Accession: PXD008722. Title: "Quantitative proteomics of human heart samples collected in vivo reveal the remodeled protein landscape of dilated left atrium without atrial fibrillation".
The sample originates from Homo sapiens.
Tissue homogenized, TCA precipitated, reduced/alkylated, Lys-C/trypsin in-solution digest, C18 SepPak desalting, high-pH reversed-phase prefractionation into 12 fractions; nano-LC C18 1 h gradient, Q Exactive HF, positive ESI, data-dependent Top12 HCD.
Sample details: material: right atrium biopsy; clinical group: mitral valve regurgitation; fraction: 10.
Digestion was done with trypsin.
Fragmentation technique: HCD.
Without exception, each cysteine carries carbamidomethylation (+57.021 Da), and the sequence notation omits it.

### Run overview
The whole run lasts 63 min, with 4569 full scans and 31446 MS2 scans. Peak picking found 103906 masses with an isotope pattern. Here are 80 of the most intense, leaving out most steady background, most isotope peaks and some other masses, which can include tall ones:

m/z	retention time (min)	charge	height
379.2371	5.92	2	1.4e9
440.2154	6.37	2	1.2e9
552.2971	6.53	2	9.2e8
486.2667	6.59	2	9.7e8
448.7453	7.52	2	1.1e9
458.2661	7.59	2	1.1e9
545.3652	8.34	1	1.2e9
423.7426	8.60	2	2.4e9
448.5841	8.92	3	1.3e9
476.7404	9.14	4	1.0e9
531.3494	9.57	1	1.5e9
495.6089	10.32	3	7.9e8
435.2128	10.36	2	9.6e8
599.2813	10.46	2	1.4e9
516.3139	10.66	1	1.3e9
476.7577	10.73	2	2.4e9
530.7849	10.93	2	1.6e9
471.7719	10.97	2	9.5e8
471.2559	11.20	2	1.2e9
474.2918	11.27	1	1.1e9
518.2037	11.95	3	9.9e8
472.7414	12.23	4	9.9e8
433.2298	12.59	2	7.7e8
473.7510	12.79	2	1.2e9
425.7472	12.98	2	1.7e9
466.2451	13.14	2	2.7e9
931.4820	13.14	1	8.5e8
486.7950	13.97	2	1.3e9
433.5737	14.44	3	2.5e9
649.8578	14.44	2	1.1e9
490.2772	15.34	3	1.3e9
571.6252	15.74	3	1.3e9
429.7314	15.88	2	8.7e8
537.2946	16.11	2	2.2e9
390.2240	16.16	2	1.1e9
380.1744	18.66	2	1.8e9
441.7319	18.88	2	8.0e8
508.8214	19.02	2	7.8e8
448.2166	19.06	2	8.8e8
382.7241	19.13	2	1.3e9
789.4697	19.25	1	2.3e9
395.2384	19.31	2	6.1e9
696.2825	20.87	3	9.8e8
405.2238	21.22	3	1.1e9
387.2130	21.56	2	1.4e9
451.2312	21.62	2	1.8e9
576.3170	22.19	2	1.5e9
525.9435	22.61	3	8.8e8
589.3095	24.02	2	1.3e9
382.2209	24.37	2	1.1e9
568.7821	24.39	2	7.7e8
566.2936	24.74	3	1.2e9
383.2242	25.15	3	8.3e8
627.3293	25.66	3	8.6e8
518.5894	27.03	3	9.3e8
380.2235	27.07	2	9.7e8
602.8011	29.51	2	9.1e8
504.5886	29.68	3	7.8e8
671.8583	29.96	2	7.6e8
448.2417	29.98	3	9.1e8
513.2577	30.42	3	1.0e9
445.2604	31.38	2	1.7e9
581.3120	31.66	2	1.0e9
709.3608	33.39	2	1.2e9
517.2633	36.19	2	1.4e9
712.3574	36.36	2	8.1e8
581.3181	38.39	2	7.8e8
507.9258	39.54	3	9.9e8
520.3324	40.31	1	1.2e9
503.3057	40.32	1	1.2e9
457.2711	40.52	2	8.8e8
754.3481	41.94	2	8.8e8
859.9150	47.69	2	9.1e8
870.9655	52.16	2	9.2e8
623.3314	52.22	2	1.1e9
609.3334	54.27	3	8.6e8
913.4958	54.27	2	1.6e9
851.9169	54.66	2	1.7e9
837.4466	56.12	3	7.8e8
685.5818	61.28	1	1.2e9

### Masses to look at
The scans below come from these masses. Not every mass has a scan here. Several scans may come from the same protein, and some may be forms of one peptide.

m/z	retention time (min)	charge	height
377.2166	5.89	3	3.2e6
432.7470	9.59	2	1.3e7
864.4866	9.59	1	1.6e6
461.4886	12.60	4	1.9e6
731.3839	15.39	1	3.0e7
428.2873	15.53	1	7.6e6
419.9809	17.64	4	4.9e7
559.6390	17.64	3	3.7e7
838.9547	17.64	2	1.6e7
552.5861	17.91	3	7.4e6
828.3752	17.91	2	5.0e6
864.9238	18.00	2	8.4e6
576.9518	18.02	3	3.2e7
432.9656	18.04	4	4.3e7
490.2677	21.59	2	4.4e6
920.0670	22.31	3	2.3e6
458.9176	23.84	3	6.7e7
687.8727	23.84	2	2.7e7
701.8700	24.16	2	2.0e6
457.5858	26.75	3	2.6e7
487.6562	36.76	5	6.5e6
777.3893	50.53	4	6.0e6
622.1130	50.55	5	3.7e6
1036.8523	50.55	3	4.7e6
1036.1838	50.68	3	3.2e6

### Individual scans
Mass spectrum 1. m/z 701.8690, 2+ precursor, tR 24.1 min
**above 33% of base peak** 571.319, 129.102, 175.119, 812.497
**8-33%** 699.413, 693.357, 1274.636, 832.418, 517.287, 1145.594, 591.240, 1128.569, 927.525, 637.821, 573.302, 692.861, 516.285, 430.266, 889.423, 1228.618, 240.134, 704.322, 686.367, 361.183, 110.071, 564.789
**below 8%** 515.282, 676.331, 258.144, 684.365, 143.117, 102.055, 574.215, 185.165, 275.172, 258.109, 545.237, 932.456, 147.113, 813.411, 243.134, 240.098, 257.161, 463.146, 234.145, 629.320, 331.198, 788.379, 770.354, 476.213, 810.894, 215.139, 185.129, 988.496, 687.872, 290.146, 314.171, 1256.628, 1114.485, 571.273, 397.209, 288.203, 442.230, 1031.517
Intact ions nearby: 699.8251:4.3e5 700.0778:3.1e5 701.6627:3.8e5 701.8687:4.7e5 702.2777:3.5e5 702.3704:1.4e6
Leading candidate: KEW(diox)DLKPIADR
Confidence: 90%
Next best: none
Peak identities: 571.319 = y5, 175.119 = y1, 812.497 = y7, 699.413 = y6, 693.357 = precursor-NH3++, 1274.636 = y10, 832.418 = b6, 1145.594 = y9, 591.240 = b4, 1128.569 = y9-NH3, 927.525 = y8, 637.821 = y10++, 573.302 = y9++, 692.861 = precursor-H2O++, 1228.618 = b10, 240.134 = b2-H2O, 704.322 = b5, 361.183 = y3, 564.789 = y9-NH3++, 676.331 = a5, 258.144 = b2, 102.055 = imm. E, 574.215 = b4-NH3, 463.146 = internal EW(diox)D, 476.213 = b3, 185.129 = internal IA, 290.146 = y2, 1256.628 = y10-H2O, 397.209 = internal PIAD

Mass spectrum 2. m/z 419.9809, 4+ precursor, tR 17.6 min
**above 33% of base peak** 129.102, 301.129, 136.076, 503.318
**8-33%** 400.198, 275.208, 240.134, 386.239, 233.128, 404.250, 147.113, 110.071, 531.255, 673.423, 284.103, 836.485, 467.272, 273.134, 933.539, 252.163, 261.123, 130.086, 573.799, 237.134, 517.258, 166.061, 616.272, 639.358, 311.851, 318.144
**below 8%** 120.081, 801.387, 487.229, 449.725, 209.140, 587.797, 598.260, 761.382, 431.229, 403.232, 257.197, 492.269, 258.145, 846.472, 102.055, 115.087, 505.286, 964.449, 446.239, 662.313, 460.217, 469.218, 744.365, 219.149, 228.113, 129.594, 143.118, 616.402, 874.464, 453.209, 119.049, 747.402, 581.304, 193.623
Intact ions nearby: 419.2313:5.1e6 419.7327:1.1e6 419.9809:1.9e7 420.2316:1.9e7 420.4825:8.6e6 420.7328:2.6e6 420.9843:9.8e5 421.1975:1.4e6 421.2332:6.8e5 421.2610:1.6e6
Leading candidate: YHVSEKPYGIVEKK
Confidence: 99%
Next best: none
Peak identities: 129.102 = y1-H2O, 301.129 = b2, 136.076 = imm. Y, 503.318 = y4, 400.198 = b3, 275.208 = y2, 240.134 = internal EK-H2O, 386.239 = y3-H2O, 233.128 = internal PY-CO, 404.250 = y3, 147.113 = y1, 110.071 = imm. H, 531.255 = b9++, 673.423 = y6, 836.485 = y7, 467.272 = y8++, 273.134 = a2, 933.539 = y8, 252.163 = y4++, 261.123 = internal PY, 130.086 = y1-NH3, 237.134 = internal HV, 616.272 = b5, 639.358 = y11++, 311.851 = y8+++, 318.144 = internal PYG, 487.229 = b4, 209.140 = internal HV-CO, 587.797 = b10++, 598.260 = b5-H2O, 431.229 = internal PYGI, 257.197 = y2-H2O, 258.145 = internal EK, 102.055 = imm. E, 505.286 = y13+++, 446.239 = internal KPYG, 469.218 = b4-H2O, 744.365 = b6, 129.594 = y2-NH3++, 616.402 = y5, 453.209 = internal HVSE, 193.623 = y3-H2O++

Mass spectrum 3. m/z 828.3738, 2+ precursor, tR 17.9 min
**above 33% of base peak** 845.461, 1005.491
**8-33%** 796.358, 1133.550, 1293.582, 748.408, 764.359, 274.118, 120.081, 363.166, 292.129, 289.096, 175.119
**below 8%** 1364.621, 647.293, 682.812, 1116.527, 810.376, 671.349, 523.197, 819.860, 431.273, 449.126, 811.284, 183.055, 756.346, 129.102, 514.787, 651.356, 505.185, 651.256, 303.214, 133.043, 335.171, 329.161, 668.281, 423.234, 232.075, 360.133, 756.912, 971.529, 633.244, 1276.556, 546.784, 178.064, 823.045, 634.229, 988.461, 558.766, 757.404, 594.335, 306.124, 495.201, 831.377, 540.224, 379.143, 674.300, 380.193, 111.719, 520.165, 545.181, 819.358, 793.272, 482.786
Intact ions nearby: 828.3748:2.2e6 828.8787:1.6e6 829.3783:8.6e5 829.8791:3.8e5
Leading candidate: GSFACQCPPGYQKR
Confidence: 99%
Next best: none
Peak identities: 845.461 = y7, 1005.491 = y8, 1133.550 = y9, 1293.582 = y10, 748.408 = y6, 274.118 = b3-H2O, 120.081 = imm. F, 363.166 = b4, 292.129 = b3, 289.096 = internal CQ, 175.119 = y1, 1364.621 = y11, 647.293 = y10++, 682.812 = y11++, 1116.527 = y9-NH3, 671.349 = internal PPGYQK, 523.197 = b5, 819.860 = precursor-NH3++, 431.273 = y3, 449.126 = internal CQC, 811.284 = b7, 756.346 = y12++, 651.356 = y5, 505.185 = b5-H2O, 651.256 = b6, 303.214 = y2, 133.043 = imm. C(cam), 335.171 = a4, 423.234 = y7++, 232.075 = internal AC, 360.133 = internal ACQ, 633.244 = b6-H2O, 1276.556 = y10-NH3, 634.229 = b6-NH3, 988.461 = y8-NH3, 558.766 = y9-NH3++, 594.335 = y4, 495.201 = a5, 379.143 = internal FAC, 674.300 = y11-NH3++, 520.165 = internal ACQC, 793.272 = b7-H2O

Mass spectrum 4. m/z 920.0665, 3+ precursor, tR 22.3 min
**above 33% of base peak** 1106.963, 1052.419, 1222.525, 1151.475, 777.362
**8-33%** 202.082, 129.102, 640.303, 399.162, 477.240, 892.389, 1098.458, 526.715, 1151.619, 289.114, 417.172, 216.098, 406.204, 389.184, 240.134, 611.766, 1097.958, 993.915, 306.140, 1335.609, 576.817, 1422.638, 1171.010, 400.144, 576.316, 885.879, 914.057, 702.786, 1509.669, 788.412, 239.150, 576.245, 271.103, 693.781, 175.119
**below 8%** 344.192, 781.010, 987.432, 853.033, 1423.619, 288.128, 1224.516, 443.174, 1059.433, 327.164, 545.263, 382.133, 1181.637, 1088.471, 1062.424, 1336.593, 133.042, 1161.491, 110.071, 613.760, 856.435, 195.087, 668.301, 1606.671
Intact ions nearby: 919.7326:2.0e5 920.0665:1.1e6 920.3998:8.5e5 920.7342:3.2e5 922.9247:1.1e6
Leading candidate: SNSQKPETDTCSSLAVCDHYASGSR as its M+1 isotope
Confidence: 99%
Next best: none
Peak identities: 1106.963 = y20++, 1052.419 = y9, 1222.525 = y11, 777.362 = y7, 202.082 = b2, 640.303 = y6, 399.162 = b4-H2O, 477.240 = y5, 892.389 = y8, 1098.458 = y20-NH3++, 526.715 = y9++, 289.114 = b3, 417.172 = b4, 216.098 = internal SQ, 406.204 = y4, 389.184 = y7++, 611.766 = y11++, 1097.958 = y20-H2O++, 993.915 = y18++, 1335.609 = y12, 1422.638 = y13, 1171.010 = y21++, 400.144 = b4-NH3, 885.879 = y16++, 914.057 = precursor-NH3+++, 702.786 = b13-H2O++, 1509.669 = y14, 576.245 = y10++, 271.103 = b3-H2O, 175.119 = y1, 344.192 = internal SQK, 987.432 = b9, 443.174 = internal PETD, 545.263 = b5, 133.042 = imm. C(cam), 110.071 = imm. H, 668.301 = y12++

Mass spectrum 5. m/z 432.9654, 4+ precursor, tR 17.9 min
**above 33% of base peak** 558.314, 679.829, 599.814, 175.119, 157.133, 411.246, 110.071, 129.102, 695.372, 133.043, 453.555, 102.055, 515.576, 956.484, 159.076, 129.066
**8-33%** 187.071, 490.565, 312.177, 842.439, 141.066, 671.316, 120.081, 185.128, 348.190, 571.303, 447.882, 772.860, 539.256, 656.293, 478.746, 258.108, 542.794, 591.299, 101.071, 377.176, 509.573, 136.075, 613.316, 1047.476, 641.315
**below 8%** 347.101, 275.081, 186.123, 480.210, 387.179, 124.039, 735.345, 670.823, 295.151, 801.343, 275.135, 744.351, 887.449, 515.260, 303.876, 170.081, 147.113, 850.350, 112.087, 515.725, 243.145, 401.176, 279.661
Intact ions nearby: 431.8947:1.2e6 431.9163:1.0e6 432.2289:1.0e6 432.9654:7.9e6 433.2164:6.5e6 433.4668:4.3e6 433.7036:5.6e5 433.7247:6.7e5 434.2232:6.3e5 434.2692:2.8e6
Leading candidate: LAGECGGKNFHFVHR
Confidence: 99%
Next best: none
Peak identities: 558.314 = y4, 679.829 = y11++, 599.814 = y10++, 175.119 = y1, 157.133 = a2, 411.246 = y3, 110.071 = imm. H, 695.372 = y5, 133.043 = imm. C(cam), 453.555 = y11+++, 102.055 = imm. E, 515.576 = y13+++, 956.484 = y7, 159.076 = internal GE-CO, 129.066 = internal AG, 187.071 = internal GE, 312.177 = y2, 842.439 = y6, 671.316 = y11-NH3++, 120.081 = imm. F, 185.128 = b2, 348.190 = y5++, 571.303 = y9++, 772.860 = y13++, 539.256 = y14+++, 478.746 = y7++, 258.108 = internal AGE, 542.794 = y8++, 591.299 = y10-NH3++, 101.071 = internal AG-CO, 347.101 = internal GEC, 275.081 = internal CGG, 186.123 = internal GK, 387.179 = b8++, 735.345 = y12-H2O++, 295.151 = y2-NH3, 744.351 = y12++, 112.087 = imm. R-NH3, 243.145 = internal KN, 279.661 = y4++

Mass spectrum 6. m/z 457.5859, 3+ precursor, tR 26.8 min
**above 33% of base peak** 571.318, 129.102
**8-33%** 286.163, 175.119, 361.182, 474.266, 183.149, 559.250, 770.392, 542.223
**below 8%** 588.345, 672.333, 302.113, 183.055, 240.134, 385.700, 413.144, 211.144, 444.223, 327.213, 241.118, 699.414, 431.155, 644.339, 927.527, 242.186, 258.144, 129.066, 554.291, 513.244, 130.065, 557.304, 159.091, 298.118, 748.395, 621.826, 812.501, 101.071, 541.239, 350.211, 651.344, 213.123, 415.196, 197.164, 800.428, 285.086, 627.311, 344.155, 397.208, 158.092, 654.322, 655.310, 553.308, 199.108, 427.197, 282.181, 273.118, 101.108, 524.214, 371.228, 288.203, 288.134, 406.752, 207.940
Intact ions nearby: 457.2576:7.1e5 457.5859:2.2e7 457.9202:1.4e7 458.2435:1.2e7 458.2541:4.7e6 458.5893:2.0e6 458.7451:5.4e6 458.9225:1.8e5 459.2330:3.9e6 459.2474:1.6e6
Against scan 1, this peptide measures about 31.99 Da lighter. Shared peaks include scan 1's b2, y1, y3, y5, y6, y7 and y8. Shifted by that mass, divided by the ion's charge: scan 1's b3 to 444.223, b4 to 559.250, b5 to 672.333, b6 to 800.428, y9++ to 557.304.
Leading candidate: KEWDLKPIADR
Confidence: 99%
Next best: none
Peak identities: 571.318 = y5, 286.163 = y5++, 175.119 = y1, 361.182 = y3, 474.266 = y4, 183.149 = internal PI-CO, 559.250 = b4, 542.223 = b4-NH3, 672.333 = b5, 302.113 = internal WD, 240.134 = b2-H2O, 413.144 = internal EWD-H2O, 211.144 = internal PI, 444.223 = b3, 241.118 = b2-NH3, 699.414 = y6, 431.155 = internal EWD, 644.339 = a5, 927.527 = y8, 242.186 = internal LK, 258.144 = b2, 554.291 = y5-NH3, 557.304 = y9++, 159.091 = imm. W, 621.826 = y10++, 812.501 = y7, 541.239 = b4-H2O, 350.211 = y6++, 415.196 = internal WDL, 800.428 = b6, 344.155 = y3-NH3, 397.208 = internal PIAD, 158.092 = y1-NH3, 654.322 = b5-H2O, 655.310 = b5-NH3, 553.308 = y5-H2O, 427.197 = b3-NH3, 282.181 = internal PIA, 273.118 = y2-NH3, 101.108 = a1, 406.752 = y7++

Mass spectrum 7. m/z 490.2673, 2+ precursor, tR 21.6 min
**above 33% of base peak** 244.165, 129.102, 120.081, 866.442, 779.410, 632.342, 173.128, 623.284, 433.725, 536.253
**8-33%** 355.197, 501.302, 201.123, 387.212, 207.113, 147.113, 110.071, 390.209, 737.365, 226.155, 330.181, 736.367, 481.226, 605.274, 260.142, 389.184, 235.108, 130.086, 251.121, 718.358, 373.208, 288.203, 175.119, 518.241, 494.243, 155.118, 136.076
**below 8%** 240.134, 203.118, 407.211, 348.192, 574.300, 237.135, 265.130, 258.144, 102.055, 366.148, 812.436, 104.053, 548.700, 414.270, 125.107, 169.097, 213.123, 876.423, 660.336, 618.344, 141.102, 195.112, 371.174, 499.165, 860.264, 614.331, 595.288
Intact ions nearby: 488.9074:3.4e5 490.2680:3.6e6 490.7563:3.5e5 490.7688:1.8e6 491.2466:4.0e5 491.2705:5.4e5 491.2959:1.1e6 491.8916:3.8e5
Leading candidate: LSFMKEPK
Confidence: 99%
Next best: none
Peak identities: 244.165 = y2, 129.102 = y1-H2O, 120.081 = imm. F, 866.442 = y7, 779.410 = y6, 632.342 = y5, 173.128 = a2, 433.725 = y7++, 536.253 = internal FMKE, 355.197 = y3-H2O, 501.302 = y4, 201.123 = b2, 207.113 = internal SF-CO, 147.113 = y1, 390.209 = y6++, 226.155 = y2-H2O, 330.181 = b3-H2O, 736.367 = b6, 260.142 = internal MK, 389.184 = internal MKE, 235.108 = internal SF, 130.086 = y1-NH3, 718.358 = b6-H2O, 373.208 = y3, 494.243 = internal SFMK, 240.134 = internal KE-H2O, 407.211 = internal FMK, 348.192 = b3, 258.144 = internal KE, 102.055 = imm. E, 366.148 = internal SFM, 104.053 = imm. M, 371.174 = internal MKE-H2O, 614.331 = y5-H2O

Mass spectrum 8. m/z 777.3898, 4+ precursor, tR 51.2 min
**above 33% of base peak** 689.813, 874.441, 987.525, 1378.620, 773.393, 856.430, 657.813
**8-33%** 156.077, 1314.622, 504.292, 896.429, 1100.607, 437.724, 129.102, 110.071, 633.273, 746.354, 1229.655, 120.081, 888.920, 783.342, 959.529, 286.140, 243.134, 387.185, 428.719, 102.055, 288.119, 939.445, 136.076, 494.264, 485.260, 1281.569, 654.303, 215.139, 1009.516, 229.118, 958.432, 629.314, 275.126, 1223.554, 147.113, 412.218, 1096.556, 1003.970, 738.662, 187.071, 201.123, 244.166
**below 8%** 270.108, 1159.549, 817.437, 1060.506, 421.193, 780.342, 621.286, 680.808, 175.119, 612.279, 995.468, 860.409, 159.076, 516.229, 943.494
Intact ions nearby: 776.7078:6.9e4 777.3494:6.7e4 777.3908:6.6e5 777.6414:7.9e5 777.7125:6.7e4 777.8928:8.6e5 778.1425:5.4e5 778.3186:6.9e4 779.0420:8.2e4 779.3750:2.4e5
Leading candidate: SRIFPGDTILETGEVIPPM(ox)KEFPDQHH
Confidence: 99%
Next best: none
Peak identities: 689.813 = y11++, 874.441 = b8, 987.525 = b9, 1378.620 = y11, 773.393 = b7, 856.430 = b8-H2O, 657.813 = y11-CH4SO++, 156.077 = y1, 1314.622 = y11-CH4SO, 504.292 = b4, 1100.607 = b10, 437.724 = b8++, 110.071 = imm. H, 633.273 = y5, 746.354 = y12++, 1229.655 = b11, 120.081 = imm. F, 888.920 = y15++, 959.529 = a9, 286.140 = internal GEV, 243.134 = internal LE, 387.185 = internal GDTI, 428.719 = b8-H2O++, 102.055 = imm. E, 288.119 = internal ETG, 939.445 = y16++, 494.264 = b9++, 485.260 = b9-H2O++, 1281.569 = y10, 215.139 = internal TI, 229.118 = internal EV, 275.126 = y2-H2O, 1003.970 = y17++, 187.071 = internal GE, 201.123 = internal EV-CO, 270.108 = internal PGD, 1060.506 = y18++, 421.193 = y3, 780.342 = y6, 680.808 = y11-H2O++, 860.409 = y14++, 159.076 = internal TG

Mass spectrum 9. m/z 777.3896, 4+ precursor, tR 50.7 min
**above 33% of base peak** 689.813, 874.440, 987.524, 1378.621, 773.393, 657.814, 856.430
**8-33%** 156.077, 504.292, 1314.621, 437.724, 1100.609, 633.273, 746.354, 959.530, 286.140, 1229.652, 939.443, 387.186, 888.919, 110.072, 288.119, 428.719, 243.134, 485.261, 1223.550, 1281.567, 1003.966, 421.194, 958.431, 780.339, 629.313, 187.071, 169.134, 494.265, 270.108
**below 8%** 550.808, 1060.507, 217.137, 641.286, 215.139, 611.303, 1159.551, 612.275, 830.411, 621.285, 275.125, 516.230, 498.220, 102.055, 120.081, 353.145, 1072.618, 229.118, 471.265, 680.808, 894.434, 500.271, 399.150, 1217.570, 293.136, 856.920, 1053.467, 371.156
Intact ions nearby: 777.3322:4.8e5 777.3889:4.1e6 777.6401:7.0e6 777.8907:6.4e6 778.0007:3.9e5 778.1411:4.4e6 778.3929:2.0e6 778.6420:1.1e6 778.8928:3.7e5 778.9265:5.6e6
Same precursor as scan 8. The peaks in common include scan 8's y10, y11, y11++, y12++, y15++, y16++, y17++ and y18++.
Leading candidate: SRIFPGDTILETGEVIPPM(ox)KEFPDQHH
Confidence: 99%
Next best: none
Peak identities: 689.813 = y11++, 874.440 = b8, 987.524 = b9, 1378.621 = y11, 773.393 = b7, 657.814 = y11-CH4SO++, 856.430 = b8-H2O, 156.077 = y1, 504.292 = b4, 1314.621 = y11-CH4SO, 437.724 = b8++, 1100.609 = b10, 633.273 = y5, 746.354 = y12++, 959.530 = a9, 286.140 = internal GEV, 1229.652 = b11, 939.443 = y16++, 387.186 = internal GDTI, 888.919 = y15++, 110.072 = imm. H, 288.119 = internal ETG, 428.719 = b8-H2O++, 243.134 = internal LE, 485.261 = b9-H2O++, 1281.567 = y10, 1003.966 = y17++, 421.194 = y3, 780.339 = y6, 187.071 = internal GE, 494.265 = b9++, 270.108 = internal PGD, 550.808 = b10++, 1060.507 = y18++, 641.286 = y10++, 215.139 = internal TI, 275.125 = y2-H2O, 102.055 = imm. E, 120.081 = imm. F, 1072.618 = a10, 229.118 = internal EV, 680.808 = y11-H2O++, 1217.570 = y10-CH4SO, 293.136 = y2, 856.920 = y15-CH4SO++, 371.156 = internal PGDT

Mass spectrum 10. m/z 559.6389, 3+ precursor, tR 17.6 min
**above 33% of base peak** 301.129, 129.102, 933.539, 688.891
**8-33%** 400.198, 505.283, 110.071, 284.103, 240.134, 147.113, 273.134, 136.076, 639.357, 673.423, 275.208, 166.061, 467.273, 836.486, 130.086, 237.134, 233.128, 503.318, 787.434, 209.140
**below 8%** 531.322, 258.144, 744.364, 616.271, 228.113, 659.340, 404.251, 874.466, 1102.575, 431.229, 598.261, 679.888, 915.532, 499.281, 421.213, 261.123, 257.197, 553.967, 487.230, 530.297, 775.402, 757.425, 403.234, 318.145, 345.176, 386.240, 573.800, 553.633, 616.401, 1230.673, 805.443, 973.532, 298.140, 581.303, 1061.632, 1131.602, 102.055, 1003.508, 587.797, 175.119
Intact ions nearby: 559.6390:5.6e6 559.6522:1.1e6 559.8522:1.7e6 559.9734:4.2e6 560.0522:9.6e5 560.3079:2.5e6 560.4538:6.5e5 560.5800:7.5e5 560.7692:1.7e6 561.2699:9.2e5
Same neutral mass as scan 2, in a different charge state and at about the same time. Recurring here: that scan's y4, y5, y6, y7, y8, y8++, y11++ and y13+++.
Leading candidate: YHVSEKPYGIVEKK
Confidence: 99%
Next best: none
Peak identities: 301.129 = b2, 129.102 = y1-H2O, 933.539 = y8, 688.891 = y12++, 400.198 = b3, 505.283 = y13+++, 110.071 = imm. H, 240.134 = internal EK-H2O, 147.113 = y1, 273.134 = a2, 136.076 = imm. Y, 639.357 = y11++, 673.423 = y6, 275.208 = y2, 467.273 = y8++, 836.486 = y7, 130.086 = y1-NH3, 237.134 = internal HV, 233.128 = internal PY-CO, 503.318 = y4, 209.140 = internal HV-CO, 531.322 = y9++, 258.144 = internal EK, 744.364 = b6, 616.271 = b5, 659.340 = internal PYGIVE, 404.251 = y3, 431.229 = internal PYGI, 598.261 = b5-H2O, 679.888 = y12-H2O++, 915.532 = y8-H2O, 421.213 = b7++, 261.123 = internal PY, 257.197 = y2-H2O, 553.967 = precursor-NH3+++, 487.230 = b4, 530.297 = internal PYGIV, 757.425 = y13++, 318.145 = internal PYG, 345.176 = internal SEK, 386.240 = y3-H2O, 553.633 = precursor-H2O+++, 616.401 = y5, 1061.632 = y9, 102.055 = imm. E, 587.797 = b10++

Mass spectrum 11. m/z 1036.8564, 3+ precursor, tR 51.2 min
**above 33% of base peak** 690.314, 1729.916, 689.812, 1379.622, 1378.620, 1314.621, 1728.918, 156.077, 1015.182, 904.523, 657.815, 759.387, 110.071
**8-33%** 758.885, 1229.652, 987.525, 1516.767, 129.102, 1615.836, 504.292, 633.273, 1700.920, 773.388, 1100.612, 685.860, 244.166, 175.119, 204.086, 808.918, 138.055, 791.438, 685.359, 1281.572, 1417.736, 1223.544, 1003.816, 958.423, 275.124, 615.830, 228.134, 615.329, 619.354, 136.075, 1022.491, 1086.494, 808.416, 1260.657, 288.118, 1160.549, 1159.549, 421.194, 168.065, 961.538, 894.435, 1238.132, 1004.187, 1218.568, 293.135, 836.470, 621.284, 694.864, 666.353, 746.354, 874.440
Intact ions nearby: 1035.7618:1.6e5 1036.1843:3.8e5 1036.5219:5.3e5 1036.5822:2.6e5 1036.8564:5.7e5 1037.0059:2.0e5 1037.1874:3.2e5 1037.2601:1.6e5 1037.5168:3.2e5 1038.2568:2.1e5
Leading candidate: SRIFPGDTILETGEVIPPM(ox)KEFPDQHH as its M+2 isotope
Confidence: 85%
Next best: something unlisted (prob. 15%)
Peak identities: 690.314 = y11++ 13C, 1729.916 = b16 13C, 689.812 = y11++, 1379.622 = y11 13C, 1378.620 = y11, 1314.621 = y11-CH4SO, 1728.918 = b16, 156.077 = y1, 657.815 = y11-CH4SO++, 759.387 = b14++ 13C, 110.071 = imm. H, 758.885 = b14++, 1229.652 = b11, 987.525 = b9, 1516.767 = b14, 1615.836 = b15, 504.292 = b4, 633.273 = y5, 1700.920 = a16, 773.388 = b7, 1100.612 = b10, 685.860 = b13-H2O++ 13C, 808.918 = b15++ 13C, 685.359 = b13-H2O++, 1281.572 = y10, 275.124 = y2-H2O, 615.830 = b11++ 13C, 615.329 = b11++, 808.416 = b15++, 288.118 = internal ETG, 421.194 = y3, 293.135 = y2, 746.354 = y12++, 874.440 = b8

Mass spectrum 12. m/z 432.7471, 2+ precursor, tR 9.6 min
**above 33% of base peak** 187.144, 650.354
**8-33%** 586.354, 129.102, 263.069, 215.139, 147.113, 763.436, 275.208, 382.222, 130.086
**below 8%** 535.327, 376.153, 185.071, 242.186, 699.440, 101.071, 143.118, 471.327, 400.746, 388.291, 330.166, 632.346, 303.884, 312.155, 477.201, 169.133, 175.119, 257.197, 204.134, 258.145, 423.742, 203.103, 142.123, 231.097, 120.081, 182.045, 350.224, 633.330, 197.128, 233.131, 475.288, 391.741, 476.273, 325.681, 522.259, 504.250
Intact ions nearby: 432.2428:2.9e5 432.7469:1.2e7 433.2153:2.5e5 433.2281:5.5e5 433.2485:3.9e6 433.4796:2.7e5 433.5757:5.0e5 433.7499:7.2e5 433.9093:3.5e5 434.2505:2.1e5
Leading candidate: TLDM(ox)IKK
Confidence: 99%
Next best: none
Peak identities: 187.144 = a2, 650.354 = y5, 586.354 = y5-CH4SO, 129.102 = y1-H2O, 263.069 = internal DM(ox), 215.139 = b2, 147.113 = y1, 763.436 = y6, 275.208 = y2, 382.222 = y6++, 130.086 = y1-NH3, 535.327 = y4, 376.153 = internal LDM(ox), 242.186 = internal IK, 699.440 = y6-CH4SO, 471.327 = y4-CH4SO, 400.746 = precursor-CH4SO++, 388.291 = y3, 330.166 = b3, 632.346 = y5-H2O, 312.155 = b3-H2O, 477.201 = b4, 257.197 = y2-H2O, 423.742 = precursor-H2O++, 350.224 = y6-CH4SO++, 633.330 = y5-NH3, 197.128 = b2-H2O, 325.681 = y5++, 504.250 = internal DM(ox)IK

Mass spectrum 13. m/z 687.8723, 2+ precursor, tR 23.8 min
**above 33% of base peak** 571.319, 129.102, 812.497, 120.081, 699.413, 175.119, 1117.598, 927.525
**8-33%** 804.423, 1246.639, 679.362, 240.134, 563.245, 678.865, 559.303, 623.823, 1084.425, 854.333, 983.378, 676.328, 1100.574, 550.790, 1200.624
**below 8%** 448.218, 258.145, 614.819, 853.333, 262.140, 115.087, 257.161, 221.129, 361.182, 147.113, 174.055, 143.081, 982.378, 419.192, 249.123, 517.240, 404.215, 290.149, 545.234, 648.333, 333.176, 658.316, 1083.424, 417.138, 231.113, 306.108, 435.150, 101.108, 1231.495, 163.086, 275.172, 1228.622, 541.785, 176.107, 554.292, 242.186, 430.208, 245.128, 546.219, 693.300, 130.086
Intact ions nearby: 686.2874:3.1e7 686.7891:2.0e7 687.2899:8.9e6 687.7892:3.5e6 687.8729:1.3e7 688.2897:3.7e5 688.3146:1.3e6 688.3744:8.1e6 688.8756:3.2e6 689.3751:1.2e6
Against scan 6, the neutral mass is about 3.99 Da heavier. Shared peaks include scan 6's b2, y1, y3, y5, y6, y7 and y8. Shifted by that mass, divided by the ion's charge: scan 6's b3 to 448.218, b4 to 563.245, b5 to 676.328, b6 to 804.423, y9++ to 559.303.
Leading candidate: KEW(kyn)DLKPIADR
Confidence: 90%
Next best: none
Peak identities: 571.319 = y5, 812.497 = y7, 699.413 = y6, 175.119 = y1, 1117.598 = y9, 927.525 = y8, 804.423 = b6, 1246.639 = y10, 679.362 = precursor-NH3++, 240.134 = b2-H2O, 563.245 = b4, 678.865 = precursor-H2O++, 559.303 = y9++, 623.823 = y10++, 676.328 = b5, 1100.574 = y9-NH3, 550.790 = y9-NH3++, 1200.624 = b10, 448.218 = b3, 258.145 = b2, 614.819 = y10-H2O++, 361.182 = y3, 419.192 = internal W(kyn)DL, 290.149 = y2, 545.234 = b4-H2O, 648.333 = a5, 658.316 = b5-H2O, 417.138 = internal EW(kyn)D-H2O, 306.108 = internal W(kyn)D, 435.150 = internal EW(kyn)D, 101.108 = a1, 1228.622 = y10-H2O, 554.292 = y5-NH3, 242.186 = internal LK, 430.208 = b3-H2O, 546.219 = b4-NH3

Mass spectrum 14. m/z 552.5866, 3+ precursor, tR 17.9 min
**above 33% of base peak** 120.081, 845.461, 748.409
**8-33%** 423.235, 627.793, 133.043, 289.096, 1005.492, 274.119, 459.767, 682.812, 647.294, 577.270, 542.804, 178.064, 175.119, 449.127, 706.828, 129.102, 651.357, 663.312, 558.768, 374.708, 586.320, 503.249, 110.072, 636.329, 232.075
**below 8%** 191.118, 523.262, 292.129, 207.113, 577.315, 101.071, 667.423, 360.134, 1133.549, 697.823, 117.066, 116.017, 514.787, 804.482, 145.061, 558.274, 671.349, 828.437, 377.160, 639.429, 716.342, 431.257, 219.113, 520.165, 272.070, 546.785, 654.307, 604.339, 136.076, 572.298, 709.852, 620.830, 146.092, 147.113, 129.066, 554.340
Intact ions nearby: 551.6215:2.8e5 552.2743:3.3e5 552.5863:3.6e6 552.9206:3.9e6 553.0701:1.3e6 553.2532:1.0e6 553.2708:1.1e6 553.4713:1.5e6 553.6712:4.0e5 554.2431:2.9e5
Same neutral mass as scan 3, at another charge and at about the same time. The peaks in common include scan 3's y5, y6, y7, y7++, y8, y9, y10++ and y11++.
Leading candidate: GSFACQCPPGYQKR
Confidence: 99%
Next best: none
Peak identities: 120.081 = imm. F, 845.461 = y7, 748.409 = y6, 423.235 = y7++, 133.043 = imm. C(cam), 289.096 = internal CQ, 1005.492 = y8, 274.119 = b3-H2O, 682.812 = y11++, 647.294 = y10++, 175.119 = y1, 449.127 = internal CQC, 651.357 = y5, 558.768 = y9-NH3++, 374.708 = y6++, 503.249 = y8++, 232.075 = internal AC, 191.118 = internal FA-CO, 292.129 = b3, 101.071 = imm. Q, 360.134 = internal ACQ, 1133.549 = y9, 117.066 = a2, 145.061 = b2, 671.349 = internal PPGYQK, 828.437 = y7-NH3, 219.113 = internal FA, 520.165 = internal ACQC, 136.076 = imm. Y

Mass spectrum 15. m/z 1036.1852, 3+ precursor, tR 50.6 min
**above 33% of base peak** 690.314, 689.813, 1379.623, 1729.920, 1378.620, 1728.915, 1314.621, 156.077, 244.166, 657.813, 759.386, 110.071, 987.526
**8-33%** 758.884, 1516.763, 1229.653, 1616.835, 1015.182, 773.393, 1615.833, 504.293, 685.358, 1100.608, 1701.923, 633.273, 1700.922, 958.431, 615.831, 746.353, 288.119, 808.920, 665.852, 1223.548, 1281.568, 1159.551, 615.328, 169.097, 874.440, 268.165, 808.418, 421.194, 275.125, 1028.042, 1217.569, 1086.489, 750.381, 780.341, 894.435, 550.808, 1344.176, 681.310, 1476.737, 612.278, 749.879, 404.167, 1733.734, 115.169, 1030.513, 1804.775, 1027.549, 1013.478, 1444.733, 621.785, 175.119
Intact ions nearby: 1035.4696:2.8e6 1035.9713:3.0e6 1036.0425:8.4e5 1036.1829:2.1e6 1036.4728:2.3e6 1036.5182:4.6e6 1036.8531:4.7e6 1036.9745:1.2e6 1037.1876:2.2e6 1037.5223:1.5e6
The same neutral mass as scan 8, in a different charge state. Recurring here: that scan's y1, y3, y5, y6, y10, y11, y11++ and y12++.
Leading candidate: SRIFPGDTILETGEVIPPM(ox)KEFPDQHH
Confidence: 99%
Next best: none
Peak identities: 690.314 = y11++ 13C, 689.813 = y11++, 1379.623 = y11 13C, 1729.920 = b16 13C, 1378.620 = y11, 1728.915 = b16, 1314.621 = y11-CH4SO, 156.077 = y1, 657.813 = y11-CH4SO++, 759.386 = b14++ 13C, 110.071 = imm. H, 987.526 = b9, 758.884 = b14++, 1516.763 = b14, 1229.653 = b11, 1616.835 = b15 13C, 773.393 = b7, 1615.833 = b15, 504.293 = b4, 685.358 = b13-H2O++, 1100.608 = b10, 1701.923 = a16 13C, 633.273 = y5, 1700.922 = a16, 615.831 = b11++ 13C, 746.353 = y12++, 288.119 = internal ETG, 808.920 = b15++ 13C, 665.852 = b12++, 1281.568 = y10, 615.328 = b11++, 874.440 = b8, 808.418 = b15++, 421.194 = y3, 275.125 = y2-H2O, 1217.569 = y10-CH4SO, 750.381 = b14-H2O++ 13C, 780.341 = y6, 550.808 = b10++, 749.879 = b14-H2O++, 404.167 = y3-NH3, 1030.513 = precursor-NH3+++

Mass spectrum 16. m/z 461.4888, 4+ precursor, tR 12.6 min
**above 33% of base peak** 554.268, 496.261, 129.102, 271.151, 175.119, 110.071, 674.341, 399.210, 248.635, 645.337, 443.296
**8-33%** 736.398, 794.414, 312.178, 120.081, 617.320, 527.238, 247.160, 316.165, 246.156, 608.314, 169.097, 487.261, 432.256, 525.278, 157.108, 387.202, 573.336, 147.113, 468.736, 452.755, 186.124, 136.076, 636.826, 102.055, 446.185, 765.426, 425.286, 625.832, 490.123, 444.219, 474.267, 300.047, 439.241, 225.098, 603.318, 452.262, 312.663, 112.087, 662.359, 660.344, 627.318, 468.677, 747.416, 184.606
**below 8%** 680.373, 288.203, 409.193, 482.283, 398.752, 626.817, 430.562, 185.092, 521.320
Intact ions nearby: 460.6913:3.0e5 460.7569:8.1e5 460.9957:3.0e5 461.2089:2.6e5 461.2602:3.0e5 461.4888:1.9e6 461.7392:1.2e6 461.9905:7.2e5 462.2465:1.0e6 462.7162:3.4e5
Leading candidate: RNPADPQ(deam)RIPSNPSHR
Confidence: 95%
Next best: none
Peak identities: 554.268 = b5, 496.261 = y4, 271.151 = b2, 175.119 = y1, 110.071 = imm. H, 674.341 = b12++, 399.210 = y3, 248.635 = y4++, 645.337 = y11++, 312.178 = y2, 617.320 = b11++, 608.314 = b11-H2O++, 169.097 = internal PA, 525.278 = b9++, 157.108 = y1-H2O, 468.736 = b8++, 636.826 = y11-NH3++, 439.241 = b4, 225.098 = internal SH, 112.087 = imm. R-NH3, 184.606 = b3++, 680.373 = internal PQ(deam)RIPS, 430.562 = y11+++, 185.092 = internal PS

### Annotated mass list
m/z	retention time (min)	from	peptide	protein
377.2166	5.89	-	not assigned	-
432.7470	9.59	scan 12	TLDM(ox)IKK	HSP90B1 (or a close relative)
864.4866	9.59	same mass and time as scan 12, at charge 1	TLDM(ox)IKK	HSP90B1 (or a close relative)
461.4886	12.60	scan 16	RNPADPQ(deam)RIPSNPSHR	EFEMP1
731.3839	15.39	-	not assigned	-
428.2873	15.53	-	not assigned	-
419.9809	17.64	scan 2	YHVSEKPYGIVEKK	NDUFB6
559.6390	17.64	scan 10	YHVSEKPYGIVEKK	NDUFB6
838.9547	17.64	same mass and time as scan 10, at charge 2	YHVSEKPYGIVEKK	NDUFB6
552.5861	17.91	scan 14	GSFACQCPPGYQKR	EFEMP1
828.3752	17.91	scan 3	GSFACQCPPGYQKR	EFEMP1
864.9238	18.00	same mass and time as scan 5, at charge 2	LAGECGGKNFHFVHR	ALDH4A1
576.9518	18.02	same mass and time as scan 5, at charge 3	LAGECGGKNFHFVHR	ALDH4A1
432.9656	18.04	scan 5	LAGECGGKNFHFVHR	ALDH4A1
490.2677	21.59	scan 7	LSFMKEPK	ANK2
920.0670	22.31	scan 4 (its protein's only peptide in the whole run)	SNSQKPETDTCSSLAVCDHYASGSR as its M+1 isotope	STYXL2 (rests on one peptide)
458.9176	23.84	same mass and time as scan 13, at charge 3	KEW(kyn)DLKPIADR	ALDH4A1
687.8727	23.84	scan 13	KEW(kyn)DLKPIADR	ALDH4A1
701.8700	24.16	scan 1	KEW(diox)DLKPIADR	ALDH4A1
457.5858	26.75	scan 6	KEWDLKPIADR	ALDH4A1
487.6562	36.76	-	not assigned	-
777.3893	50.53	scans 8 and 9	SRIFPGDTILETGEVIPPM(ox)KEFPDQHH	NDUFB6
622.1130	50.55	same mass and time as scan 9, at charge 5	SRIFPGDTILETGEVIPPM(ox)KEFPDQHH	NDUFB6
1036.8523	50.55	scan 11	SRIFPGDTILETGEVIPPM(ox)KEFPDQHH as its M+2 isotope	NDUFB6
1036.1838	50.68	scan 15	SRIFPGDTILETGEVIPPM(ox)KEFPDQHH	NDUFB6

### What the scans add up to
- Scans 1, 5, 6 and 13: 2 peptides of Delta-1-pyrroline-5-carboxylate dehydrogenase, mitochondrial (ALDH4A1, P30038). These scans cover residues 114-124 and 311-325 of its 563 residues.
- Scans 2, 8, 9, 10, 11 and 15: 2 peptides of NADH dehydrogenase [ubiquinone] 1 beta subcomplex subunit 6 (NDUFB6, O95139). These scans cover residues 88-128 of its 128 residues.
- Scans 3, 14 and 16: 2 peptides of EGF-containing fibulin-like extracellular matrix protein 1 (EFEMP1, Q12805). These scans cover residues 141-156 and 195-208 of its 493 residues.